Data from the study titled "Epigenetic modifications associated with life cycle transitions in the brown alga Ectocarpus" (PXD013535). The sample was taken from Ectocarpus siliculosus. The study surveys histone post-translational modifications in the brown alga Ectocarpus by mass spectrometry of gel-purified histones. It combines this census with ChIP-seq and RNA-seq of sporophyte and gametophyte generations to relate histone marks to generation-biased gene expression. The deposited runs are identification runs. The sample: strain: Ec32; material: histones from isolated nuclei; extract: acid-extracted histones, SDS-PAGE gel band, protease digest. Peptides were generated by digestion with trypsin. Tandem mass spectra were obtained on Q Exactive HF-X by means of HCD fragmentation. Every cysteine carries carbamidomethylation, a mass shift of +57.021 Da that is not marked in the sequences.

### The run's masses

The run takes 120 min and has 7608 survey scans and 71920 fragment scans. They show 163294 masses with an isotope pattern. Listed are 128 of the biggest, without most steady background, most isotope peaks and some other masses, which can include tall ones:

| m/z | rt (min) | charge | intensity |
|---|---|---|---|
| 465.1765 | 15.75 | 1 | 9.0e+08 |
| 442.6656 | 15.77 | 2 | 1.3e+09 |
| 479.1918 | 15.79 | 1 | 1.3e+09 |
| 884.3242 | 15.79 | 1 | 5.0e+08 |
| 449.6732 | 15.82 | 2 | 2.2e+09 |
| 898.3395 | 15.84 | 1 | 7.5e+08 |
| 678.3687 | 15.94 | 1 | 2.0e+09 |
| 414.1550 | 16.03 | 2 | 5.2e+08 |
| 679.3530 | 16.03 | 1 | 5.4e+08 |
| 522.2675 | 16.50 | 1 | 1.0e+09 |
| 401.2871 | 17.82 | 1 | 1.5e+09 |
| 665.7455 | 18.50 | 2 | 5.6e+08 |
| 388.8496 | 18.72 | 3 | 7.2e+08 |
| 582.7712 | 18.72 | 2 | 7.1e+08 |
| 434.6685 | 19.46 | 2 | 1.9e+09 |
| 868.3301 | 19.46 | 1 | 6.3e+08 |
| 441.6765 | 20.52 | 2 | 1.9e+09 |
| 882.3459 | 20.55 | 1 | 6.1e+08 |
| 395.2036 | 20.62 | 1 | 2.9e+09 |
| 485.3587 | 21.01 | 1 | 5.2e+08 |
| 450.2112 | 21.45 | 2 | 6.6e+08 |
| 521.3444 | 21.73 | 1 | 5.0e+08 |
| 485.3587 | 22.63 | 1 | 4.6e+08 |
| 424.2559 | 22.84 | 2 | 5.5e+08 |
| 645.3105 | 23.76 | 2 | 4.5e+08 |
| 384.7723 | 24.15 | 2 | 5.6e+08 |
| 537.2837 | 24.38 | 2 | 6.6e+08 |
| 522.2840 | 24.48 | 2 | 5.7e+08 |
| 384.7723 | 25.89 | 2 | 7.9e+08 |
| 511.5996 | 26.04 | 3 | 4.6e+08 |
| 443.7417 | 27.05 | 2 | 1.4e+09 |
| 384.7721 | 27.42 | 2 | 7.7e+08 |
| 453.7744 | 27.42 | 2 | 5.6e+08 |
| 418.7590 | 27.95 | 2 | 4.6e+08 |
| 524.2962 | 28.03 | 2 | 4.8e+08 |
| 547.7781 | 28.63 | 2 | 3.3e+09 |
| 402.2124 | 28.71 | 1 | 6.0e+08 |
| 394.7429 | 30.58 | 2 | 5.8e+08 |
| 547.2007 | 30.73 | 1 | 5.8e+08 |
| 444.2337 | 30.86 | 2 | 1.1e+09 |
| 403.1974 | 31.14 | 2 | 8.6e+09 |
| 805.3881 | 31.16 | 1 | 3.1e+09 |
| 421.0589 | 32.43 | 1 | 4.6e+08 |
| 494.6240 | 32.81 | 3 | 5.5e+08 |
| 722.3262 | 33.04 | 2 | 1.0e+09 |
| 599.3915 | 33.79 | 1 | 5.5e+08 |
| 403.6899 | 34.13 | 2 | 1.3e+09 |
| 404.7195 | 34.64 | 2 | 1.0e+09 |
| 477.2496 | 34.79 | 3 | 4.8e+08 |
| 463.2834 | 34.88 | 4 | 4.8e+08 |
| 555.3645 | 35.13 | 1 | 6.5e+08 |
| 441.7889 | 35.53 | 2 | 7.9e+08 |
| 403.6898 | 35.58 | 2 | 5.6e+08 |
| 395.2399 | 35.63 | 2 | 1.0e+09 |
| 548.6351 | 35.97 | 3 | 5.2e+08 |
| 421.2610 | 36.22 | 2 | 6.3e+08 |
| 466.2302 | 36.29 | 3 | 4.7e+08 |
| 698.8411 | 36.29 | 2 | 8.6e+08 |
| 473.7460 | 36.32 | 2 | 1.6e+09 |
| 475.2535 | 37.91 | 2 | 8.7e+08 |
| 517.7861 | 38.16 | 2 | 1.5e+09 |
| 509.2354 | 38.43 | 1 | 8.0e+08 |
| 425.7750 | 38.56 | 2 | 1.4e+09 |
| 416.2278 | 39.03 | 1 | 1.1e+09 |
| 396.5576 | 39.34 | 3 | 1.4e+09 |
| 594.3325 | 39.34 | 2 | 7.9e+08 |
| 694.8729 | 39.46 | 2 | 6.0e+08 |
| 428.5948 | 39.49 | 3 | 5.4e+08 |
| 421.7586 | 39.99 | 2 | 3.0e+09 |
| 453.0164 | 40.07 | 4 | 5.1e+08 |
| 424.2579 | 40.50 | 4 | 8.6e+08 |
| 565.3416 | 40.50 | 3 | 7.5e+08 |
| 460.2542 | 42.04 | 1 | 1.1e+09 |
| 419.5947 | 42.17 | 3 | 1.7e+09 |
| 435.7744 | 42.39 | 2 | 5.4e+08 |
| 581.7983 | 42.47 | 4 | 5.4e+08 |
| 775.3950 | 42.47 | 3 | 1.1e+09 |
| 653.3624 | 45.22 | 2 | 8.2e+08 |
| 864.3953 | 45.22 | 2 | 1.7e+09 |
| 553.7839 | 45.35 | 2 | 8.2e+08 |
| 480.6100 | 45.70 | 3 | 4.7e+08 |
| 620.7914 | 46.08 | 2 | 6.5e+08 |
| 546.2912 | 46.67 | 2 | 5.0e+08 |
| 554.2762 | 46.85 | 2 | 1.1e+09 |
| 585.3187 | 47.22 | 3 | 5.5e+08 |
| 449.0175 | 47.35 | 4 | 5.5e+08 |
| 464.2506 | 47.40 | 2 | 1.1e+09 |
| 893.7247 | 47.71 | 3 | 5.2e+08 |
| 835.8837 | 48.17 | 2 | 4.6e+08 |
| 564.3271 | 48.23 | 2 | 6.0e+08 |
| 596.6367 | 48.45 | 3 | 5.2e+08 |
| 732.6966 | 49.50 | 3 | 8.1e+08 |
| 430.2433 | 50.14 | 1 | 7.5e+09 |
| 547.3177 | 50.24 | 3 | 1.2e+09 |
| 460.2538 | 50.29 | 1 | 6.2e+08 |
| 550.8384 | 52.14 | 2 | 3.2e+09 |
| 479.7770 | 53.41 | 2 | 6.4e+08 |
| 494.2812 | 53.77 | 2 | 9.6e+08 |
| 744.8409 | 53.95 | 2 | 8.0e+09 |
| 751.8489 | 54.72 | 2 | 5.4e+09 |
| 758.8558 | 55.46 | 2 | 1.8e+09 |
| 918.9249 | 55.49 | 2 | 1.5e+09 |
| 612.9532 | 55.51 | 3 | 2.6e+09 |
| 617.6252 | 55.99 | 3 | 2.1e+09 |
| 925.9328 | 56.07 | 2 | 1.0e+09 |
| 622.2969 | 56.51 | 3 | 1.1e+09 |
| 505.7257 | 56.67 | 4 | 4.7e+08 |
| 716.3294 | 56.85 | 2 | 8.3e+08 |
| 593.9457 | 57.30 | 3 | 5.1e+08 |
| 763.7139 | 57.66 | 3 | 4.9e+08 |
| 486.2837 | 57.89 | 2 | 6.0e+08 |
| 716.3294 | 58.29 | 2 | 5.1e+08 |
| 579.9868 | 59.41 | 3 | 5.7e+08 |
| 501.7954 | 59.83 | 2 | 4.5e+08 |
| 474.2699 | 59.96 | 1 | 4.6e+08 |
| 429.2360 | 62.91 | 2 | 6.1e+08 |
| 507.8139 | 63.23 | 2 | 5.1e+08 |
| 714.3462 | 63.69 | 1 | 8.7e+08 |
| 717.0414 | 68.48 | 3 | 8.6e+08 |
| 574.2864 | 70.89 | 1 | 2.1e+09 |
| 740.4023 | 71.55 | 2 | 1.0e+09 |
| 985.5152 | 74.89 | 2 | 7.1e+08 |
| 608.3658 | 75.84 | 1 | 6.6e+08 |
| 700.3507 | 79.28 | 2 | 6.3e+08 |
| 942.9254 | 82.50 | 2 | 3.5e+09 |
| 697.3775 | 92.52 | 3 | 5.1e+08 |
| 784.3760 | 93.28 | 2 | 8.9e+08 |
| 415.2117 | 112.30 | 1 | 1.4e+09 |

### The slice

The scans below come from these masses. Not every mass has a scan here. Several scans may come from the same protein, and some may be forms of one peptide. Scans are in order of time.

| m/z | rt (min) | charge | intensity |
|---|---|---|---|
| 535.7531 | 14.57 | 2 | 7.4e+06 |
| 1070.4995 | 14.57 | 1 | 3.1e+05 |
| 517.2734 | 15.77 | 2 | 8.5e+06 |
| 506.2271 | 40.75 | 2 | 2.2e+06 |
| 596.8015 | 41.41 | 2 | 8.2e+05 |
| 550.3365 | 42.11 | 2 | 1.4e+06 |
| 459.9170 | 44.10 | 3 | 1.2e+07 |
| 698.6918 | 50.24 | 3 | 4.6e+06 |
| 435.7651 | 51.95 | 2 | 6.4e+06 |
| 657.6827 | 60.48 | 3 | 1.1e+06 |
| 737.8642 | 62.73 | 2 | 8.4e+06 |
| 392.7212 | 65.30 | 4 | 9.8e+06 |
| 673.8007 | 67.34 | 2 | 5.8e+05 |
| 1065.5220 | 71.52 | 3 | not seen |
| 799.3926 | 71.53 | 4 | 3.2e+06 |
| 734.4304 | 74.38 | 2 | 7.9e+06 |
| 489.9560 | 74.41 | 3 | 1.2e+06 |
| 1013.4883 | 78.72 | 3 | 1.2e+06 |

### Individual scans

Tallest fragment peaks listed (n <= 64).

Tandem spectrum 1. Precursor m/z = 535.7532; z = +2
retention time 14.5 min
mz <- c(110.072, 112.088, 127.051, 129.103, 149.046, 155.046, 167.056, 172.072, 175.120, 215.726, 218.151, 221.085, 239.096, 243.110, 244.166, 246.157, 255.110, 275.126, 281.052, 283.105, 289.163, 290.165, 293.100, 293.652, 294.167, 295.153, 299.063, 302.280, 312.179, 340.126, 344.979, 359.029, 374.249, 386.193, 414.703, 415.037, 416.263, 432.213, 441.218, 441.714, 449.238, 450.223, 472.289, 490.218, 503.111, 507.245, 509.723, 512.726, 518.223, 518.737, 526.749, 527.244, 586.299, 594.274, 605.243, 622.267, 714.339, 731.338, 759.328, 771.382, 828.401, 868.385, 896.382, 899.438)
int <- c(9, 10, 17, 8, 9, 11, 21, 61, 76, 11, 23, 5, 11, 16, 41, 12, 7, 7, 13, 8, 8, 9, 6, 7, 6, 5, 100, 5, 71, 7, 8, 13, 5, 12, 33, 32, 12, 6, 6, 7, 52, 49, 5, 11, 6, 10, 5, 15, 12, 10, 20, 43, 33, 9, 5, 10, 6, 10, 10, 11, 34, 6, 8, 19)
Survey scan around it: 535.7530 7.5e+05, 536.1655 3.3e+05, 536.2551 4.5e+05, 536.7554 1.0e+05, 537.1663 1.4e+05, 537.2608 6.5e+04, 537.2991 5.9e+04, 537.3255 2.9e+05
Best candidate: GNAGGQHHHR [0.99]
Assigned peaks:
175.120	y1
312.179	y2
449.238	y3
586.299	y4
771.382	y6
386.193	y6²⁺
828.401	y7
414.703	y7²⁺
899.438	y8
450.223	y8²⁺
507.245	y9²⁺
172.072	b2
243.110	b3
622.267	b7
759.328	b8
896.382	b9
294.167	y2-H2O
295.153	y2-NH3
432.213	y3-NH3
441.714	y8-NH3²⁺
155.046	b2-NH3
283.105	b4-NH3
340.126	b5-NH3
605.243	b7-NH3
594.274	a7
731.338	a8
526.749	prec-H2O²⁺
527.244	prec-NH3²⁺
275.126	HH internal
110.072	imm. H
112.088	imm. R-NH3

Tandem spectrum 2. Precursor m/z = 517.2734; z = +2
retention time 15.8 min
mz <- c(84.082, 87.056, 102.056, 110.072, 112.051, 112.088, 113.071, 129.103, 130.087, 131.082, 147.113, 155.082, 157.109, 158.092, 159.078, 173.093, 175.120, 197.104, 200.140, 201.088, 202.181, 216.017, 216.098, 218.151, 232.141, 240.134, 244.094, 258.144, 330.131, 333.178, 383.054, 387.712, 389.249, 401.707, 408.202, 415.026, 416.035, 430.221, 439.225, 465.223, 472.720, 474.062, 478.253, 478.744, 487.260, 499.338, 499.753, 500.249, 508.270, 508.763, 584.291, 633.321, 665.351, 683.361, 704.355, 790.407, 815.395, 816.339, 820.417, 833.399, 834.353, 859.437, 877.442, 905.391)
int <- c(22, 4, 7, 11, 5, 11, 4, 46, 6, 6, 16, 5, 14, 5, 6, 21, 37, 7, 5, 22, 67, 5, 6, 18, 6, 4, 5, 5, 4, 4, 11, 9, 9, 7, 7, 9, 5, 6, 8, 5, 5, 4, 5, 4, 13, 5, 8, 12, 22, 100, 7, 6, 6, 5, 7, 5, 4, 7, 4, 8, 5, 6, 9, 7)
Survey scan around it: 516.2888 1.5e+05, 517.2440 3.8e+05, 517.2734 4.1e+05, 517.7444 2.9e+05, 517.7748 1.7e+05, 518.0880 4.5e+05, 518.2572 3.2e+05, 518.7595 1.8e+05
Best candidate: RGHVSAGHGR [0.99]
Assigned peaks:
175.120	y1
232.141	y2
584.291	y6
683.361	y7
820.417	y8
877.442	y9
439.225	y9²⁺
665.351	b7
333.178	b7²⁺
401.707	b8²⁺
859.437	b9
430.221	b9²⁺
157.109	y1-H2O
158.092	y1-NH3
197.104	b2-NH3
508.270	prec-H2O²⁺
508.763	prec-NH3²⁺
216.098	SAG internal
240.134	VSA-H2O internal
258.144	VSA internal
110.072	imm. H
112.088	imm. R-NH3

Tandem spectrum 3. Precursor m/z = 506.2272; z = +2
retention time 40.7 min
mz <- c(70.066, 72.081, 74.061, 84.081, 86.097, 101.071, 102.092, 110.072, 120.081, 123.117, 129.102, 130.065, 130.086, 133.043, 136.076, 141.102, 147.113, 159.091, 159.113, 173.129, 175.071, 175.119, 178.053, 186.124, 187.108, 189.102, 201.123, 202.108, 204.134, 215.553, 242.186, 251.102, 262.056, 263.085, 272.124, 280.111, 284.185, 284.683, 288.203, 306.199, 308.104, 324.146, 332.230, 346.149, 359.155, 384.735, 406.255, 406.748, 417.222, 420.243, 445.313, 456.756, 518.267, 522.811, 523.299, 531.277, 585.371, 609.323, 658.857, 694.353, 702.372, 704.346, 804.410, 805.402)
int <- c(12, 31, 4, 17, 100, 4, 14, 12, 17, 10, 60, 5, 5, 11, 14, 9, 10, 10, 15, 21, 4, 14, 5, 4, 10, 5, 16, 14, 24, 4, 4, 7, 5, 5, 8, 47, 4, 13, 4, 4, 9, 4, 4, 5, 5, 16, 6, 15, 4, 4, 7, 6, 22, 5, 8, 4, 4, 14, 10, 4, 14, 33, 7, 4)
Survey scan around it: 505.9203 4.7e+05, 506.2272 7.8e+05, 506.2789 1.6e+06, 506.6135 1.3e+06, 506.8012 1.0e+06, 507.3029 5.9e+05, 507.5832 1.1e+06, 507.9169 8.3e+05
Best candidate: CFWTQNR [0.98]
Assigned peaks:
175.119	y1
417.222	y3
518.267	y4
704.346	y5
308.104	b2
133.043	a1
280.111	a2
74.061	imm. T
101.071	imm. Q
120.081	imm. F
159.091	imm. W

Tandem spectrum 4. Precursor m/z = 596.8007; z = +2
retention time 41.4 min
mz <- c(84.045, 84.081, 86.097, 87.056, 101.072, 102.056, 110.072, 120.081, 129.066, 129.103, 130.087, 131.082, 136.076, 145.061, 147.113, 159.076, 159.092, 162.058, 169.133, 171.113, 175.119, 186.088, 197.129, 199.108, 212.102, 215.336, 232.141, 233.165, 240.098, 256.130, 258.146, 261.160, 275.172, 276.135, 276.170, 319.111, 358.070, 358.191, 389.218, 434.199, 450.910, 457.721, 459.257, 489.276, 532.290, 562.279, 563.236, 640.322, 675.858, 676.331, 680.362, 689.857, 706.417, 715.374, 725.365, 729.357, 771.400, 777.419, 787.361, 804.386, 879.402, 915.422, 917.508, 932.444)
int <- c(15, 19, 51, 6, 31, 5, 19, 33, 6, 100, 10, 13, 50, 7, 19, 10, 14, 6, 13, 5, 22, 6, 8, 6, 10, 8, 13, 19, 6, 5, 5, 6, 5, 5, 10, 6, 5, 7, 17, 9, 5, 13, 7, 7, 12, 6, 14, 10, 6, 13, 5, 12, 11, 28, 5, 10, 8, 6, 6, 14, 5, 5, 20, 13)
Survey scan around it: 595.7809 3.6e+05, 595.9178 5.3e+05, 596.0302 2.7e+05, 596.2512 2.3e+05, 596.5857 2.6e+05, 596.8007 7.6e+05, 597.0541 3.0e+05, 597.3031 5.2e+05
Best candidate: IFQQIESDGR [0.99]
Assigned peaks:
175.119	y1
232.141	y2
434.199	y4
676.331	y6
804.386	y7
932.444	y8
261.160	b2
389.218	b3
787.361	y7-NH3
915.422	y8-NH3
457.721	y8-H2O²⁺
233.165	a2
84.045	imm. E-H2O
86.097	imm. L/I
101.072	imm. Q
102.056	imm. E
120.081	imm. F

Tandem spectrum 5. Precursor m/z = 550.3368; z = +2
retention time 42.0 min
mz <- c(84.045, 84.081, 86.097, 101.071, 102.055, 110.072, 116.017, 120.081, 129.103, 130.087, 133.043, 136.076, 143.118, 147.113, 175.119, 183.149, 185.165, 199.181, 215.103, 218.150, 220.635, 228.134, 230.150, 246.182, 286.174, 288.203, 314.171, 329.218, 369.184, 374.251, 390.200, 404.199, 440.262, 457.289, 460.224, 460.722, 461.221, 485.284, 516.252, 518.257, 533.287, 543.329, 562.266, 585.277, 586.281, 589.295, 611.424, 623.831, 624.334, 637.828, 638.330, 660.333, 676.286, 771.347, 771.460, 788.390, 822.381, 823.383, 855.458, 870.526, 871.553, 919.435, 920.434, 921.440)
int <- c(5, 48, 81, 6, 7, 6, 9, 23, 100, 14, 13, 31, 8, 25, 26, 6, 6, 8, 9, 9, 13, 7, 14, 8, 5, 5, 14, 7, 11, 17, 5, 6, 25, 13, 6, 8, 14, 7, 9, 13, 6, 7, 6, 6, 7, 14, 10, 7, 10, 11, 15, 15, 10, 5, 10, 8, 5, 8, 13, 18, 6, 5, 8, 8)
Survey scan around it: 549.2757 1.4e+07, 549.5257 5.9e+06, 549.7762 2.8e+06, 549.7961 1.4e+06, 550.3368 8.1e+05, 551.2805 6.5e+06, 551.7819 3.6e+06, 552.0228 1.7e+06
Best candidate: TKVCPLLLR [0.75]
Assigned peaks:
175.119	y1
288.203	y2
611.424	y5
771.460	y6
870.526	y7
230.150	b2
329.218	b3
84.081	imm. K-NH3
86.097	imm. L/I
133.043	imm. C(cam)

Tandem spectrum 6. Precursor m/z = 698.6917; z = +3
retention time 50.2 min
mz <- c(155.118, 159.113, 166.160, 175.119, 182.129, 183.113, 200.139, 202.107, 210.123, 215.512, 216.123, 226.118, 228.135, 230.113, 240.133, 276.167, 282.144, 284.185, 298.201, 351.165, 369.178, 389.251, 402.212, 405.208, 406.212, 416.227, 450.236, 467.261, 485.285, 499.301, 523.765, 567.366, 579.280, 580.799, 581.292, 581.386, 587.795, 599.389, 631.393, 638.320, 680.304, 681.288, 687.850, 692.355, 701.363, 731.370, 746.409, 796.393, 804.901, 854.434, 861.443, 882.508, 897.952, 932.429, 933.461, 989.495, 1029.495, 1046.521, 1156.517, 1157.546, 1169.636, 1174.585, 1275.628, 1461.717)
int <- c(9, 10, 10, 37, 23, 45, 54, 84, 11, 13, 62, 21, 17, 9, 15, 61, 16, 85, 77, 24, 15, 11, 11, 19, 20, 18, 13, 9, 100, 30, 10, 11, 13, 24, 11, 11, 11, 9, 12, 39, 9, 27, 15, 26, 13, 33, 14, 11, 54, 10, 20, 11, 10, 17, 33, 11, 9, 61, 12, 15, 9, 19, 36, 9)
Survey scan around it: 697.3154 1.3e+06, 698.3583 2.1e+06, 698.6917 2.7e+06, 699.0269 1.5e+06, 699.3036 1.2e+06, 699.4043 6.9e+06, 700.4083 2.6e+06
Best candidate: QVASVFSVTQGQDDNKTLR isolated at M+1 [0.99]
Assigned peaks:
175.119	y1
389.251	y3
631.393	y5
746.409	y6
861.443	y7
989.495	y8
1046.521	y9
523.765	y9²⁺
1174.585	y10
587.795	y10²⁺
1275.628	y11
638.320	y11²⁺
687.850	y12²⁺
1461.717	y13
731.370	y13²⁺
804.901	y14²⁺
854.434	y15²⁺
897.952	y16²⁺
933.461	y17²⁺
228.135	b2
1029.495	y9-NH3
1157.546	y10-NH3
579.280	y10-NH3²⁺
796.393	y14-NH3²⁺
210.123	b2-H2O
282.144	b3-NH3
369.178	b4-NH3
467.261	b5-H2O
701.363	b7-H2O
200.139	a2
692.355	prec-H2O³⁺
230.113	TQ internal

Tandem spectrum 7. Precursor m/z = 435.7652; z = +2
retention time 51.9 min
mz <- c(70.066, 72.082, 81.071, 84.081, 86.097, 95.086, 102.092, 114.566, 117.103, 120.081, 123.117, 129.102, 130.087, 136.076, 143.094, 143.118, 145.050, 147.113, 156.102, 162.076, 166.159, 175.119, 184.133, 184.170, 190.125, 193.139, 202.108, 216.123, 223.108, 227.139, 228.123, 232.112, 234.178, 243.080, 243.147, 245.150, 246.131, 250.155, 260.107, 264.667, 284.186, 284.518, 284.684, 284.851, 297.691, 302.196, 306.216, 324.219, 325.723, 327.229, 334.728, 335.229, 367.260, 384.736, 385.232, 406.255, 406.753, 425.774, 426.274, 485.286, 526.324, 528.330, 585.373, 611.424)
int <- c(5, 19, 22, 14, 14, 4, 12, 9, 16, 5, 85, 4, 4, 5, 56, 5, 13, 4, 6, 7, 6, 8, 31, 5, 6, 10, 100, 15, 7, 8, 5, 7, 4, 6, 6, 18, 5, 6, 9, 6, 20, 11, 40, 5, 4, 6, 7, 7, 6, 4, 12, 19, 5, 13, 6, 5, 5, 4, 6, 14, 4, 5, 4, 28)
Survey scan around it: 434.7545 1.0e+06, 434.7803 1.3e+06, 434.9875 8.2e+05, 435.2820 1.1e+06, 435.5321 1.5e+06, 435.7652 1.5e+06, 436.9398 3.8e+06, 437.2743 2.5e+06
Best candidate: VCPLLLR [0.60]
Assigned peaks:
175.119	y1
611.424	y5
306.216	y5²⁺
260.107	b2
232.112	a2
70.066	imm. P
72.082	imm. V
86.097	imm. L/I

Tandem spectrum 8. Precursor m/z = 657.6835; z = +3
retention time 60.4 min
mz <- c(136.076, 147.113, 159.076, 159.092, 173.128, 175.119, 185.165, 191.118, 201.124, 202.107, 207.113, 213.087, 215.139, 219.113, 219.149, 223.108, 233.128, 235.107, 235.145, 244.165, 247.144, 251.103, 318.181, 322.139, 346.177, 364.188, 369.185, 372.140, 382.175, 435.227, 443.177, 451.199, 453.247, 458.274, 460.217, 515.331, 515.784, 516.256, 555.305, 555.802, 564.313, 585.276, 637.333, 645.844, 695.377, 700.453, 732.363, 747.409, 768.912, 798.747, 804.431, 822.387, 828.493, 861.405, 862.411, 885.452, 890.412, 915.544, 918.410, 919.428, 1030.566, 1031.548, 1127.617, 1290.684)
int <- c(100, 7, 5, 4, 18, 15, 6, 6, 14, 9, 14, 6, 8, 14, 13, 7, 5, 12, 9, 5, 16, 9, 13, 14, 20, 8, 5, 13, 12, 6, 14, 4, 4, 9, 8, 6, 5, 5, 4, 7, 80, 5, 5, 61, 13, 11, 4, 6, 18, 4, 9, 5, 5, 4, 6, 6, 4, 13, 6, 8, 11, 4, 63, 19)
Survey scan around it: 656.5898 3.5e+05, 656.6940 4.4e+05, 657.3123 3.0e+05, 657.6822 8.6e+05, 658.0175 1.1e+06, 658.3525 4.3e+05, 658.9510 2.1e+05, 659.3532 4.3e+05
Best candidate: LSYAFVYPDSQGKQVLR [0.99]
Assigned peaks:
175.119	y1
515.331	y4
700.453	y6
915.544	y8
458.274	y8²⁺
1030.566	y9
515.784	y9²⁺
1127.617	y10
564.313	y10²⁺
1290.684	y11
645.844	y11²⁺
695.377	y12²⁺
768.912	y13²⁺
804.431	y14²⁺
201.124	b2
364.188	b3
435.227	b4
555.305	y10-H2O²⁺
555.802	y10-NH3²⁺
637.333	y11-NH3²⁺
346.177	b3-H2O
173.128	a2
191.118	AF-CO internal
207.113	YA-CO internal
213.087	PD internal
219.113	AF internal
219.149	FV-CO internal
223.108	SY-CO internal
235.107	YA internal
247.144	FV internal
251.103	SY internal
318.181	AFV internal
322.139	SYA internal
382.175	YAF internal
136.076	imm. Y

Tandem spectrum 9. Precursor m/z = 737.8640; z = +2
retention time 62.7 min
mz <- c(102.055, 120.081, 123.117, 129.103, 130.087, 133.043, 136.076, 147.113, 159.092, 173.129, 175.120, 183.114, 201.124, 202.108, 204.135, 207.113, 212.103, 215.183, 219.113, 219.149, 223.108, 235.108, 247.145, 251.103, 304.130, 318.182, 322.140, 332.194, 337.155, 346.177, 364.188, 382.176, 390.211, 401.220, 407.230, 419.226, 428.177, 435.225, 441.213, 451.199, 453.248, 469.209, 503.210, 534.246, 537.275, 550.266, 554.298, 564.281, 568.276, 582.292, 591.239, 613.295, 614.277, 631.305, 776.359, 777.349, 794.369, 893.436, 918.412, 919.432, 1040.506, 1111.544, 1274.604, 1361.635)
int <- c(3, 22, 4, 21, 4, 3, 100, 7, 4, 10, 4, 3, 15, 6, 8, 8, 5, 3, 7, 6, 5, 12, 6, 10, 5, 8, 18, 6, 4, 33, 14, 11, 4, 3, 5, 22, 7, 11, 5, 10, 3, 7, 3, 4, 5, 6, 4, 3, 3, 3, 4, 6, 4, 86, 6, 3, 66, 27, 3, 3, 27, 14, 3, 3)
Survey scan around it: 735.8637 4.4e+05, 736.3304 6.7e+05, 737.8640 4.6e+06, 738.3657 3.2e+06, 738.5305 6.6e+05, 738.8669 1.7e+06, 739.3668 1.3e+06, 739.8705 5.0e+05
Relative to scan 8, the neutral mass is about 496.32 Da lighter. Shared peaks include that scan's b2, b3 and b4. Moved by the same mass: scan 8's y6 to 204.135 (y2 here), y8 to 419.226 (y4 here), y10 to 631.305 (y6 here), y11 to 794.369 (y7 here).
Best candidate: LSYAFVYPDSQGK [0.99]
Assigned peaks:
147.113	y1
204.135	y2
332.194	y3
419.226	y4
631.305	y6
794.369	y7
893.436	y8
1040.506	y9
1111.544	y10
1274.604	y11
1361.635	y12
201.124	b2
364.188	b3
435.225	b4
582.292	b5
129.103	y1-H2O
130.087	y1-NH3
401.220	y4-H2O
613.295	y6-H2O
614.277	y6-NH3
776.359	y7-H2O
777.349	y7-NH3
183.114	b2-H2O
346.177	b3-H2O
564.281	b5-H2O
173.129	a2
407.230	a4
554.298	a5
207.113	YA-CO internal
219.113	AF internal
219.149	FV-CO internal
223.108	SY-CO internal
235.108	YA internal
247.145	FV internal
251.103	SY internal
304.130	SYA-H2O internal
318.182	AFV internal
322.140	SYA internal
382.176	YAF internal
428.177	PDSQ internal
469.209	SYAF internal
120.081	imm. F
136.076	imm. Y

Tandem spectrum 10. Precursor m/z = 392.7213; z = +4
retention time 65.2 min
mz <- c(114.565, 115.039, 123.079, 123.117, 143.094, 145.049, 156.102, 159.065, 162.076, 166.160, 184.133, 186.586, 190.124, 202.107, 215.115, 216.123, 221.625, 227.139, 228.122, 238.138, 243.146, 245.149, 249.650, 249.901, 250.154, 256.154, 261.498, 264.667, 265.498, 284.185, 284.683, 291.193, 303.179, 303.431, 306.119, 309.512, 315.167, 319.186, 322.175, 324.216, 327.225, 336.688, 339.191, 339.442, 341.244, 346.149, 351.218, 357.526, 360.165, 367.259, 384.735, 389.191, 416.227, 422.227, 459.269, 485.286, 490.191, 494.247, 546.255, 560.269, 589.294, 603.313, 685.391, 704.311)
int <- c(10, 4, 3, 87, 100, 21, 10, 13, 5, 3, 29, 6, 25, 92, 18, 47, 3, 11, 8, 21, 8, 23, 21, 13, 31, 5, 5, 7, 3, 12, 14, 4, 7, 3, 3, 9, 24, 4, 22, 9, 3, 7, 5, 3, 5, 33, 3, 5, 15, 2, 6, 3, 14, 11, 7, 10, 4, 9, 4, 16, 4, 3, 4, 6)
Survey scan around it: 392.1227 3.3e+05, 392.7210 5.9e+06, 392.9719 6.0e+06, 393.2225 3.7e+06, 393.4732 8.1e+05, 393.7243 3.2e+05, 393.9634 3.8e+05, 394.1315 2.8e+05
Best candidate: unknown

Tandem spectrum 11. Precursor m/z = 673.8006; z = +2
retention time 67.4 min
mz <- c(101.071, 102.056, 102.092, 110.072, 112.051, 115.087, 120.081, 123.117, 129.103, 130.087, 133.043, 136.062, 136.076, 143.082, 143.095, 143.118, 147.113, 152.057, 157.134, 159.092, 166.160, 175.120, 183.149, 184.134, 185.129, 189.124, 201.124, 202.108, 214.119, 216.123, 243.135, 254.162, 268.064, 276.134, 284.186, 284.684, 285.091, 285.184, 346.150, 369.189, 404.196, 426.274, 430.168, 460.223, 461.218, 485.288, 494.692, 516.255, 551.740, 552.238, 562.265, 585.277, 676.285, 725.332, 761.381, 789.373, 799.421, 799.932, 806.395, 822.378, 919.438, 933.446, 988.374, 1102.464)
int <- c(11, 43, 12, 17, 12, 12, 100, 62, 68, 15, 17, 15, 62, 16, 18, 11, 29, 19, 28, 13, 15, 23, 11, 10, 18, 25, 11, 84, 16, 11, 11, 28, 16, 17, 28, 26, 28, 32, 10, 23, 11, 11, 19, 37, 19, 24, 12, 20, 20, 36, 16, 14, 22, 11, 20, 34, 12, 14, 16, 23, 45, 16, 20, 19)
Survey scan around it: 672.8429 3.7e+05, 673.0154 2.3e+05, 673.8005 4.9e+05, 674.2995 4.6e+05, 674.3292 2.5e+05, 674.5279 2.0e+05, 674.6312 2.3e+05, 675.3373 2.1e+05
Best candidate: FQTGDYM[+15.9949]EVAIG [0.60]
Assigned peaks:
189.124	y2
276.134	b2
988.374	b8
101.071	imm. Q
102.056	imm. E
120.081	imm. F
136.076	imm. Y

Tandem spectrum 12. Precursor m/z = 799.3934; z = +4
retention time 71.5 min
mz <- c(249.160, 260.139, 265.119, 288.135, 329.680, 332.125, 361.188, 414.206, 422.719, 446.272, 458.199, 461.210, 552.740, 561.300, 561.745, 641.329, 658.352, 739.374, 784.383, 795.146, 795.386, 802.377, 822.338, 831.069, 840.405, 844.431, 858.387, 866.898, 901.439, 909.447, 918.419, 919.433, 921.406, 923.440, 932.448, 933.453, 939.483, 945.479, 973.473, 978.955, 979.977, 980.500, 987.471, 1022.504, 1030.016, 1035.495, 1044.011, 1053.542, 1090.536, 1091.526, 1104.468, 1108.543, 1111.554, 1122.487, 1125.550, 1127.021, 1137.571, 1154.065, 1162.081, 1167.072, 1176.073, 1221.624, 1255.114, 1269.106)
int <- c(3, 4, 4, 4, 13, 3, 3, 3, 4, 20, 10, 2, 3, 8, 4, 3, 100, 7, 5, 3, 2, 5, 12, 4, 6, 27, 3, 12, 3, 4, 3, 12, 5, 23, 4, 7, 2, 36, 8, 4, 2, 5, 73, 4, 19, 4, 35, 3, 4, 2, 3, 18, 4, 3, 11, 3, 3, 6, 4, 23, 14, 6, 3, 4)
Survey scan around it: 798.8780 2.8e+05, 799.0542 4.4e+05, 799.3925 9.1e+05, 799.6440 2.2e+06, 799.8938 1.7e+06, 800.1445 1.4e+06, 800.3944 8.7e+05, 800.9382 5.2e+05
Best candidate: RGEDYSNVNSLPRDELQIYTWPDATVR [0.99]
Assigned peaks:
446.272	y4
561.300	y5
658.352	y6
329.680	y6²⁺
844.431	y7
422.719	y7²⁺
945.479	y8
1108.543	y9
1221.624	y10
980.500	y16²⁺
1137.571	y19²⁺
458.199	b4
822.338	b7
921.406	b8
461.210	b8²⁺
1122.487	b10
561.745	b10²⁺
802.377	b14²⁺
866.898	b15²⁺
923.440	b16²⁺
987.471	b17²⁺
1044.011	b18²⁺
1125.550	b19²⁺
1176.073	b20²⁺
784.383	b20³⁺
1269.106	b21²⁺
641.329	y6-NH3
414.206	y7-NH3²⁺
1090.536	y9-H2O
1091.526	y9-NH3
1104.468	b10-H2O
552.740	b10-H2O²⁺
858.387	b15-NH3²⁺
978.955	b17-NH3²⁺
1035.495	b18-NH3²⁺
1167.072	b20-H2O²⁺
260.139	TW-CO internal
265.119	YT internal
288.135	TW internal
739.374	PRDELQ internal

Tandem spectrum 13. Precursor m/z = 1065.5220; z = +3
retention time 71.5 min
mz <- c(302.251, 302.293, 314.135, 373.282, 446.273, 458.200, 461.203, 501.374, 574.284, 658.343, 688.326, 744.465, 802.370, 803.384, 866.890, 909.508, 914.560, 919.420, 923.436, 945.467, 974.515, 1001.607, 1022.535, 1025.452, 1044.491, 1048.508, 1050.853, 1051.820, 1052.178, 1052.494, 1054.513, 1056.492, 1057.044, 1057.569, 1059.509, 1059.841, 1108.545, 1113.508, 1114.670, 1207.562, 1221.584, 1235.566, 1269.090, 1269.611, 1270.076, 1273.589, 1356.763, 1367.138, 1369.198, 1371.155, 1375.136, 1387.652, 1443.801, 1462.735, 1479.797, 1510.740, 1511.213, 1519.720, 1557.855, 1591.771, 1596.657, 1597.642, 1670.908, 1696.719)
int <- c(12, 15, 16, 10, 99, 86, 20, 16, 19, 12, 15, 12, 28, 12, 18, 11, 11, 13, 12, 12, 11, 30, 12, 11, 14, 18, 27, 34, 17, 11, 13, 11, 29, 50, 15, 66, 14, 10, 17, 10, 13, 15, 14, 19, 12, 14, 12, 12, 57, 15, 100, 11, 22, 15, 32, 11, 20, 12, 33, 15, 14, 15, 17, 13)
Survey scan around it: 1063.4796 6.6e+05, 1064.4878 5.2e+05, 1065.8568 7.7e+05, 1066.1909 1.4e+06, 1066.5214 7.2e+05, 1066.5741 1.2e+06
The same neutral mass as scan 12, in a different charge state and at about the same time. Recurring here: scan 12's b14²⁺, b15²⁺, b16²⁺, b21²⁺, y4, y6, y8 and y9.
Best candidate: RGEDYSNVNSLPRDELQIYTWPDATVR [0.90]
Assigned peaks:
446.273	y4
658.343	y6
945.467	y8
1108.545	y9
1462.735	y12
1369.198	y23²⁺
1519.720	y26²⁺
458.200	b4
461.203	b8²⁺
1235.566	b11
802.370	b14²⁺
866.890	b15²⁺
923.436	b16²⁺
1269.090	b21²⁺
1375.136	b23²⁺
1510.740	b26²⁺
1511.213	y26-NH3²⁺
1207.562	a11
1059.509	prec-H2O³⁺
1059.841	prec-NH3³⁺

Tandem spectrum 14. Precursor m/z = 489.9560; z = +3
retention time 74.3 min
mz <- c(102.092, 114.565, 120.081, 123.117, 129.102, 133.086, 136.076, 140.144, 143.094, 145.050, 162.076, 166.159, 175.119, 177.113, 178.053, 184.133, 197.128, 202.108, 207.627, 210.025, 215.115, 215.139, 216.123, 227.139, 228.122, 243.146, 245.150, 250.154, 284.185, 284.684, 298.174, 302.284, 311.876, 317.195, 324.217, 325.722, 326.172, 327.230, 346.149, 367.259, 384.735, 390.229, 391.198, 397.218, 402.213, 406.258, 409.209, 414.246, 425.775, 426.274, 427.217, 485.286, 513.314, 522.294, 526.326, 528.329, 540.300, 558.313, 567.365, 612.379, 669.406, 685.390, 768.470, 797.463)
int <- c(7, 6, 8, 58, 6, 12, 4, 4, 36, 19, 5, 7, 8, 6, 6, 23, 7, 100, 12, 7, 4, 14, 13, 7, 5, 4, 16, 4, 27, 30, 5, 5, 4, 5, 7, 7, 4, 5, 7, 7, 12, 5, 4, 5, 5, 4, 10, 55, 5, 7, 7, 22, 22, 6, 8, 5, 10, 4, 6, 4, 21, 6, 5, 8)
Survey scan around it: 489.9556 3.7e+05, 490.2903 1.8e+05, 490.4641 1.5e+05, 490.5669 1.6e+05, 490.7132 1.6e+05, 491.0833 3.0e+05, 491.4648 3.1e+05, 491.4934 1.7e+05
Best candidate: EITTLIQGVVPAAR [0.99]
Assigned peaks:
175.119	y1
317.195	y3
414.246	y4
207.627	y4²⁺
513.314	y5
612.379	y6
669.406	y7
797.463	y8
558.313	b5
397.218	y4-NH3
326.172	b3-H2O
427.217	b4-H2O
540.300	b5-H2O
215.139	a2

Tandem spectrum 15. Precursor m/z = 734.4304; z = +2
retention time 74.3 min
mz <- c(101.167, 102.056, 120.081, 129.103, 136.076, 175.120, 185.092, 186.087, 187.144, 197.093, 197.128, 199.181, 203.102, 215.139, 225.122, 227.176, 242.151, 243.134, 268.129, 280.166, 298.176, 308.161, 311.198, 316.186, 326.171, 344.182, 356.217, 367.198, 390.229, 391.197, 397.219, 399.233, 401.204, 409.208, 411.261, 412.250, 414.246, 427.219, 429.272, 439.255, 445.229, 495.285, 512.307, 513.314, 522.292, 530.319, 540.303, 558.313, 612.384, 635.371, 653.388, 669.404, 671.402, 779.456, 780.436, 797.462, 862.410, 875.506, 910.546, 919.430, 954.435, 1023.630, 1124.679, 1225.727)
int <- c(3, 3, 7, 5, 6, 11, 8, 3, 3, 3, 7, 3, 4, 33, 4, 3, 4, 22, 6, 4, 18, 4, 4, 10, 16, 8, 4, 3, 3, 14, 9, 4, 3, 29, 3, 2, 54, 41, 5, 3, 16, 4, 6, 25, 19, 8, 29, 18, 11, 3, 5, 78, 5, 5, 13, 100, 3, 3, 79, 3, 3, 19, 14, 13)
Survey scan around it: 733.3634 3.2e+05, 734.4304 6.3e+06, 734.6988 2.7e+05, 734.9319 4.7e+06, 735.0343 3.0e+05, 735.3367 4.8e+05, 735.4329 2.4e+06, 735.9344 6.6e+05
The same neutral mass as scan 14, at another charge and at about the same time. Shared peaks include scan 14's b5, y1, y4, y5, y6, y7 and y8.
Best candidate: EITTLIQGVVPAAR [0.99]
Assigned peaks:
175.120	y1
414.246	y4
513.314	y5
612.384	y6
669.404	y7
797.462	y8
399.233	y8²⁺
910.546	y9
1023.630	y10
1124.679	y11
1225.727	y12
243.134	b2
344.182	b3
445.229	b4
558.313	b5
671.402	b6
397.219	y4-NH3
780.436	y8-NH3
225.122	b2-H2O
326.171	b3-H2O
427.219	b4-H2O
540.303	b5-H2O
653.388	b6-H2O
102.056	a1
215.139	a2
316.186	a3
530.319	a5
185.092	TT-H2O internal
186.087	QG internal
197.128	VP internal
199.181	LI-CO internal
203.102	TT internal
227.176	LI internal
242.151	IQ internal
429.272	ITTL internal

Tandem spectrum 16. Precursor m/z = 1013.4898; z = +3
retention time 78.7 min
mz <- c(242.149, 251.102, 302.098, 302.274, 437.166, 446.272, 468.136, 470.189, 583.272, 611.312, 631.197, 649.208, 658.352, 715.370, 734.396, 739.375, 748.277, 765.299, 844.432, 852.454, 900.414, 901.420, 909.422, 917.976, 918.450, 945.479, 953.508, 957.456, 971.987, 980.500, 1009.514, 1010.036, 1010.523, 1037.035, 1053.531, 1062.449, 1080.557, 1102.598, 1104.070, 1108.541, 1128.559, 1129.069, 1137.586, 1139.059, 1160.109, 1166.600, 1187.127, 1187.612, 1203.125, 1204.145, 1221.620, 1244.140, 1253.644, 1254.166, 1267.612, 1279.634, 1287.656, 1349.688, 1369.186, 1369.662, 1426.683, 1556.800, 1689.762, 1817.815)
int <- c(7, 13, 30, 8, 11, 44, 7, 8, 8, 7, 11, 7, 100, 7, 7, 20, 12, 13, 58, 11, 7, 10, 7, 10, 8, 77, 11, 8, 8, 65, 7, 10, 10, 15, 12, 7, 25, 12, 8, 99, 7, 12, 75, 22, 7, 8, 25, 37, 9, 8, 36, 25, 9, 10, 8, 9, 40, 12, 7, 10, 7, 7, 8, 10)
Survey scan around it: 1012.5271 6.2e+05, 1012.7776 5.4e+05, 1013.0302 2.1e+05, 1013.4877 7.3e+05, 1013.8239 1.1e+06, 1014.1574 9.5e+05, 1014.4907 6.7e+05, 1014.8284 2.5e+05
Relative to scan 13, this peptide measures about 156.10 Da lighter. The peaks in common include that scan's y4, y6, y8, y9 and y23²⁺. Shifted by that mass: scan 13's b4 to 302.098 (b3 here).
Best candidate: GEDYSNVNSLPRDELQIYTWPDATVR [0.99]
Assigned peaks:
446.272	y4
658.352	y6
844.432	y7
945.479	y8
1108.541	y9
1221.620	y10
611.312	y10²⁺
1349.688	y11
980.500	y16²⁺
1037.035	y17²⁺
1080.557	y18²⁺
1137.586	y19²⁺
1187.127	y20²⁺
1244.140	y21²⁺
1287.656	y22²⁺
1369.186	y23²⁺
1426.683	y24²⁺
302.098	b3
765.299	b7
1689.762	b15
1817.815	b16
909.422	b16²⁺
971.987	y16-NH3²⁺
1128.559	y19-H2O²⁺
1129.069	y19-NH3²⁺
649.208	b6-NH3
748.277	b7-NH3
1062.449	b10-NH3
900.414	b16-H2O²⁺
957.456	b17-NH3²⁺
242.149	LQ internal
251.102	YS internal
739.375	PRDELQ internal

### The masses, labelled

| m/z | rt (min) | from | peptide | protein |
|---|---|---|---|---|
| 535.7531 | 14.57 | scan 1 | GNAGGQHHHR | Large ribosomal subunit protein uL15/eL18 domain-containing protein (D7FX12) |
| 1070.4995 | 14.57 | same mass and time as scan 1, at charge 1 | GNAGGQHHHR | Large ribosomal subunit protein uL15/eL18 domain-containing protein (D7FX12) |
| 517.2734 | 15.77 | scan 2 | RGHVSAGHGR | Large ribosomal subunit protein uL15/eL18 domain-containing protein (D7FX12) |
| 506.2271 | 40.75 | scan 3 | CFWTQNR | Histone deacetylase complex subunit SAP18 (D7FKB0) |
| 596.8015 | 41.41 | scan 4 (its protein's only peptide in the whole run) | IFQQIESDGR | Plastid lipid associated protein (D8LDC7) (rests on one peptide) |
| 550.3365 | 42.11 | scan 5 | TKVCPLLLR (uncertain) | Histone deacetylase complex subunit SAP18 (D7FKB0), if the peptide is right |
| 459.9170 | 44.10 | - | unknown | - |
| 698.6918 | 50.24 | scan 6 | QVASVFSVTQGQDDNKTLR isolated at M+1 | Histone deacetylase complex subunit SAP18 (D7FKB0) |
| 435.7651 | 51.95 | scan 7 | VCPLLLR (uncertain) | Histone deacetylase complex subunit SAP18 (D7FKB0), if the peptide is right |
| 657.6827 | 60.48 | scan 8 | LSYAFVYPDSQGKQVLR | Histone deacetylase complex subunit SAP18 (D7FKB0) |
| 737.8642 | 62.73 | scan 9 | LSYAFVYPDSQGK | Histone deacetylase complex subunit SAP18 (D7FKB0) |
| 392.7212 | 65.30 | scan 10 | unknown | - |
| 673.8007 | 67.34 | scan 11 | FQTGDYM[+15.9949]EVAIG (uncertain) | Histone deacetylase complex subunit SAP18 (D7FKB0), if the peptide is right |
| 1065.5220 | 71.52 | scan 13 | RGEDYSNVNSLPRDELQIYTWPDATVR | Histone deacetylase complex subunit SAP18 (D7FKB0) |
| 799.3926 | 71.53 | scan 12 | RGEDYSNVNSLPRDELQIYTWPDATVR | Histone deacetylase complex subunit SAP18 (D7FKB0) |
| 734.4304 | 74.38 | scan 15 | EITTLIQGVVPAAR | Histone deacetylase complex subunit SAP18 (D7FKB0) |
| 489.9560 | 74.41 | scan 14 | EITTLIQGVVPAAR | Histone deacetylase complex subunit SAP18 (D7FKB0) |
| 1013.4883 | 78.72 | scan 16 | GEDYSNVNSLPRDELQIYTWPDATVR | Histone deacetylase complex subunit SAP18 (D7FKB0) |

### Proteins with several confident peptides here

- Scans 1 and 2: 2 peptides of Large ribosomal subunit protein uL15/eL18 domain-containing protein (Esi_0032_0042, D7FX12). These scans cover residues 12-21 and 33-42 of its 147 residues.
- Scans 3, 6, 8, 9, 12, 13, 14, 15 and 16: 7 peptides of Histone deacetylase complex subunit SAP18 (Esi_0143_0003, D7FKB0). These scans cover residues 104-110, 113-153 and 159-194 of its 209 residues. Scans 5, 7 and 11 may belong here too.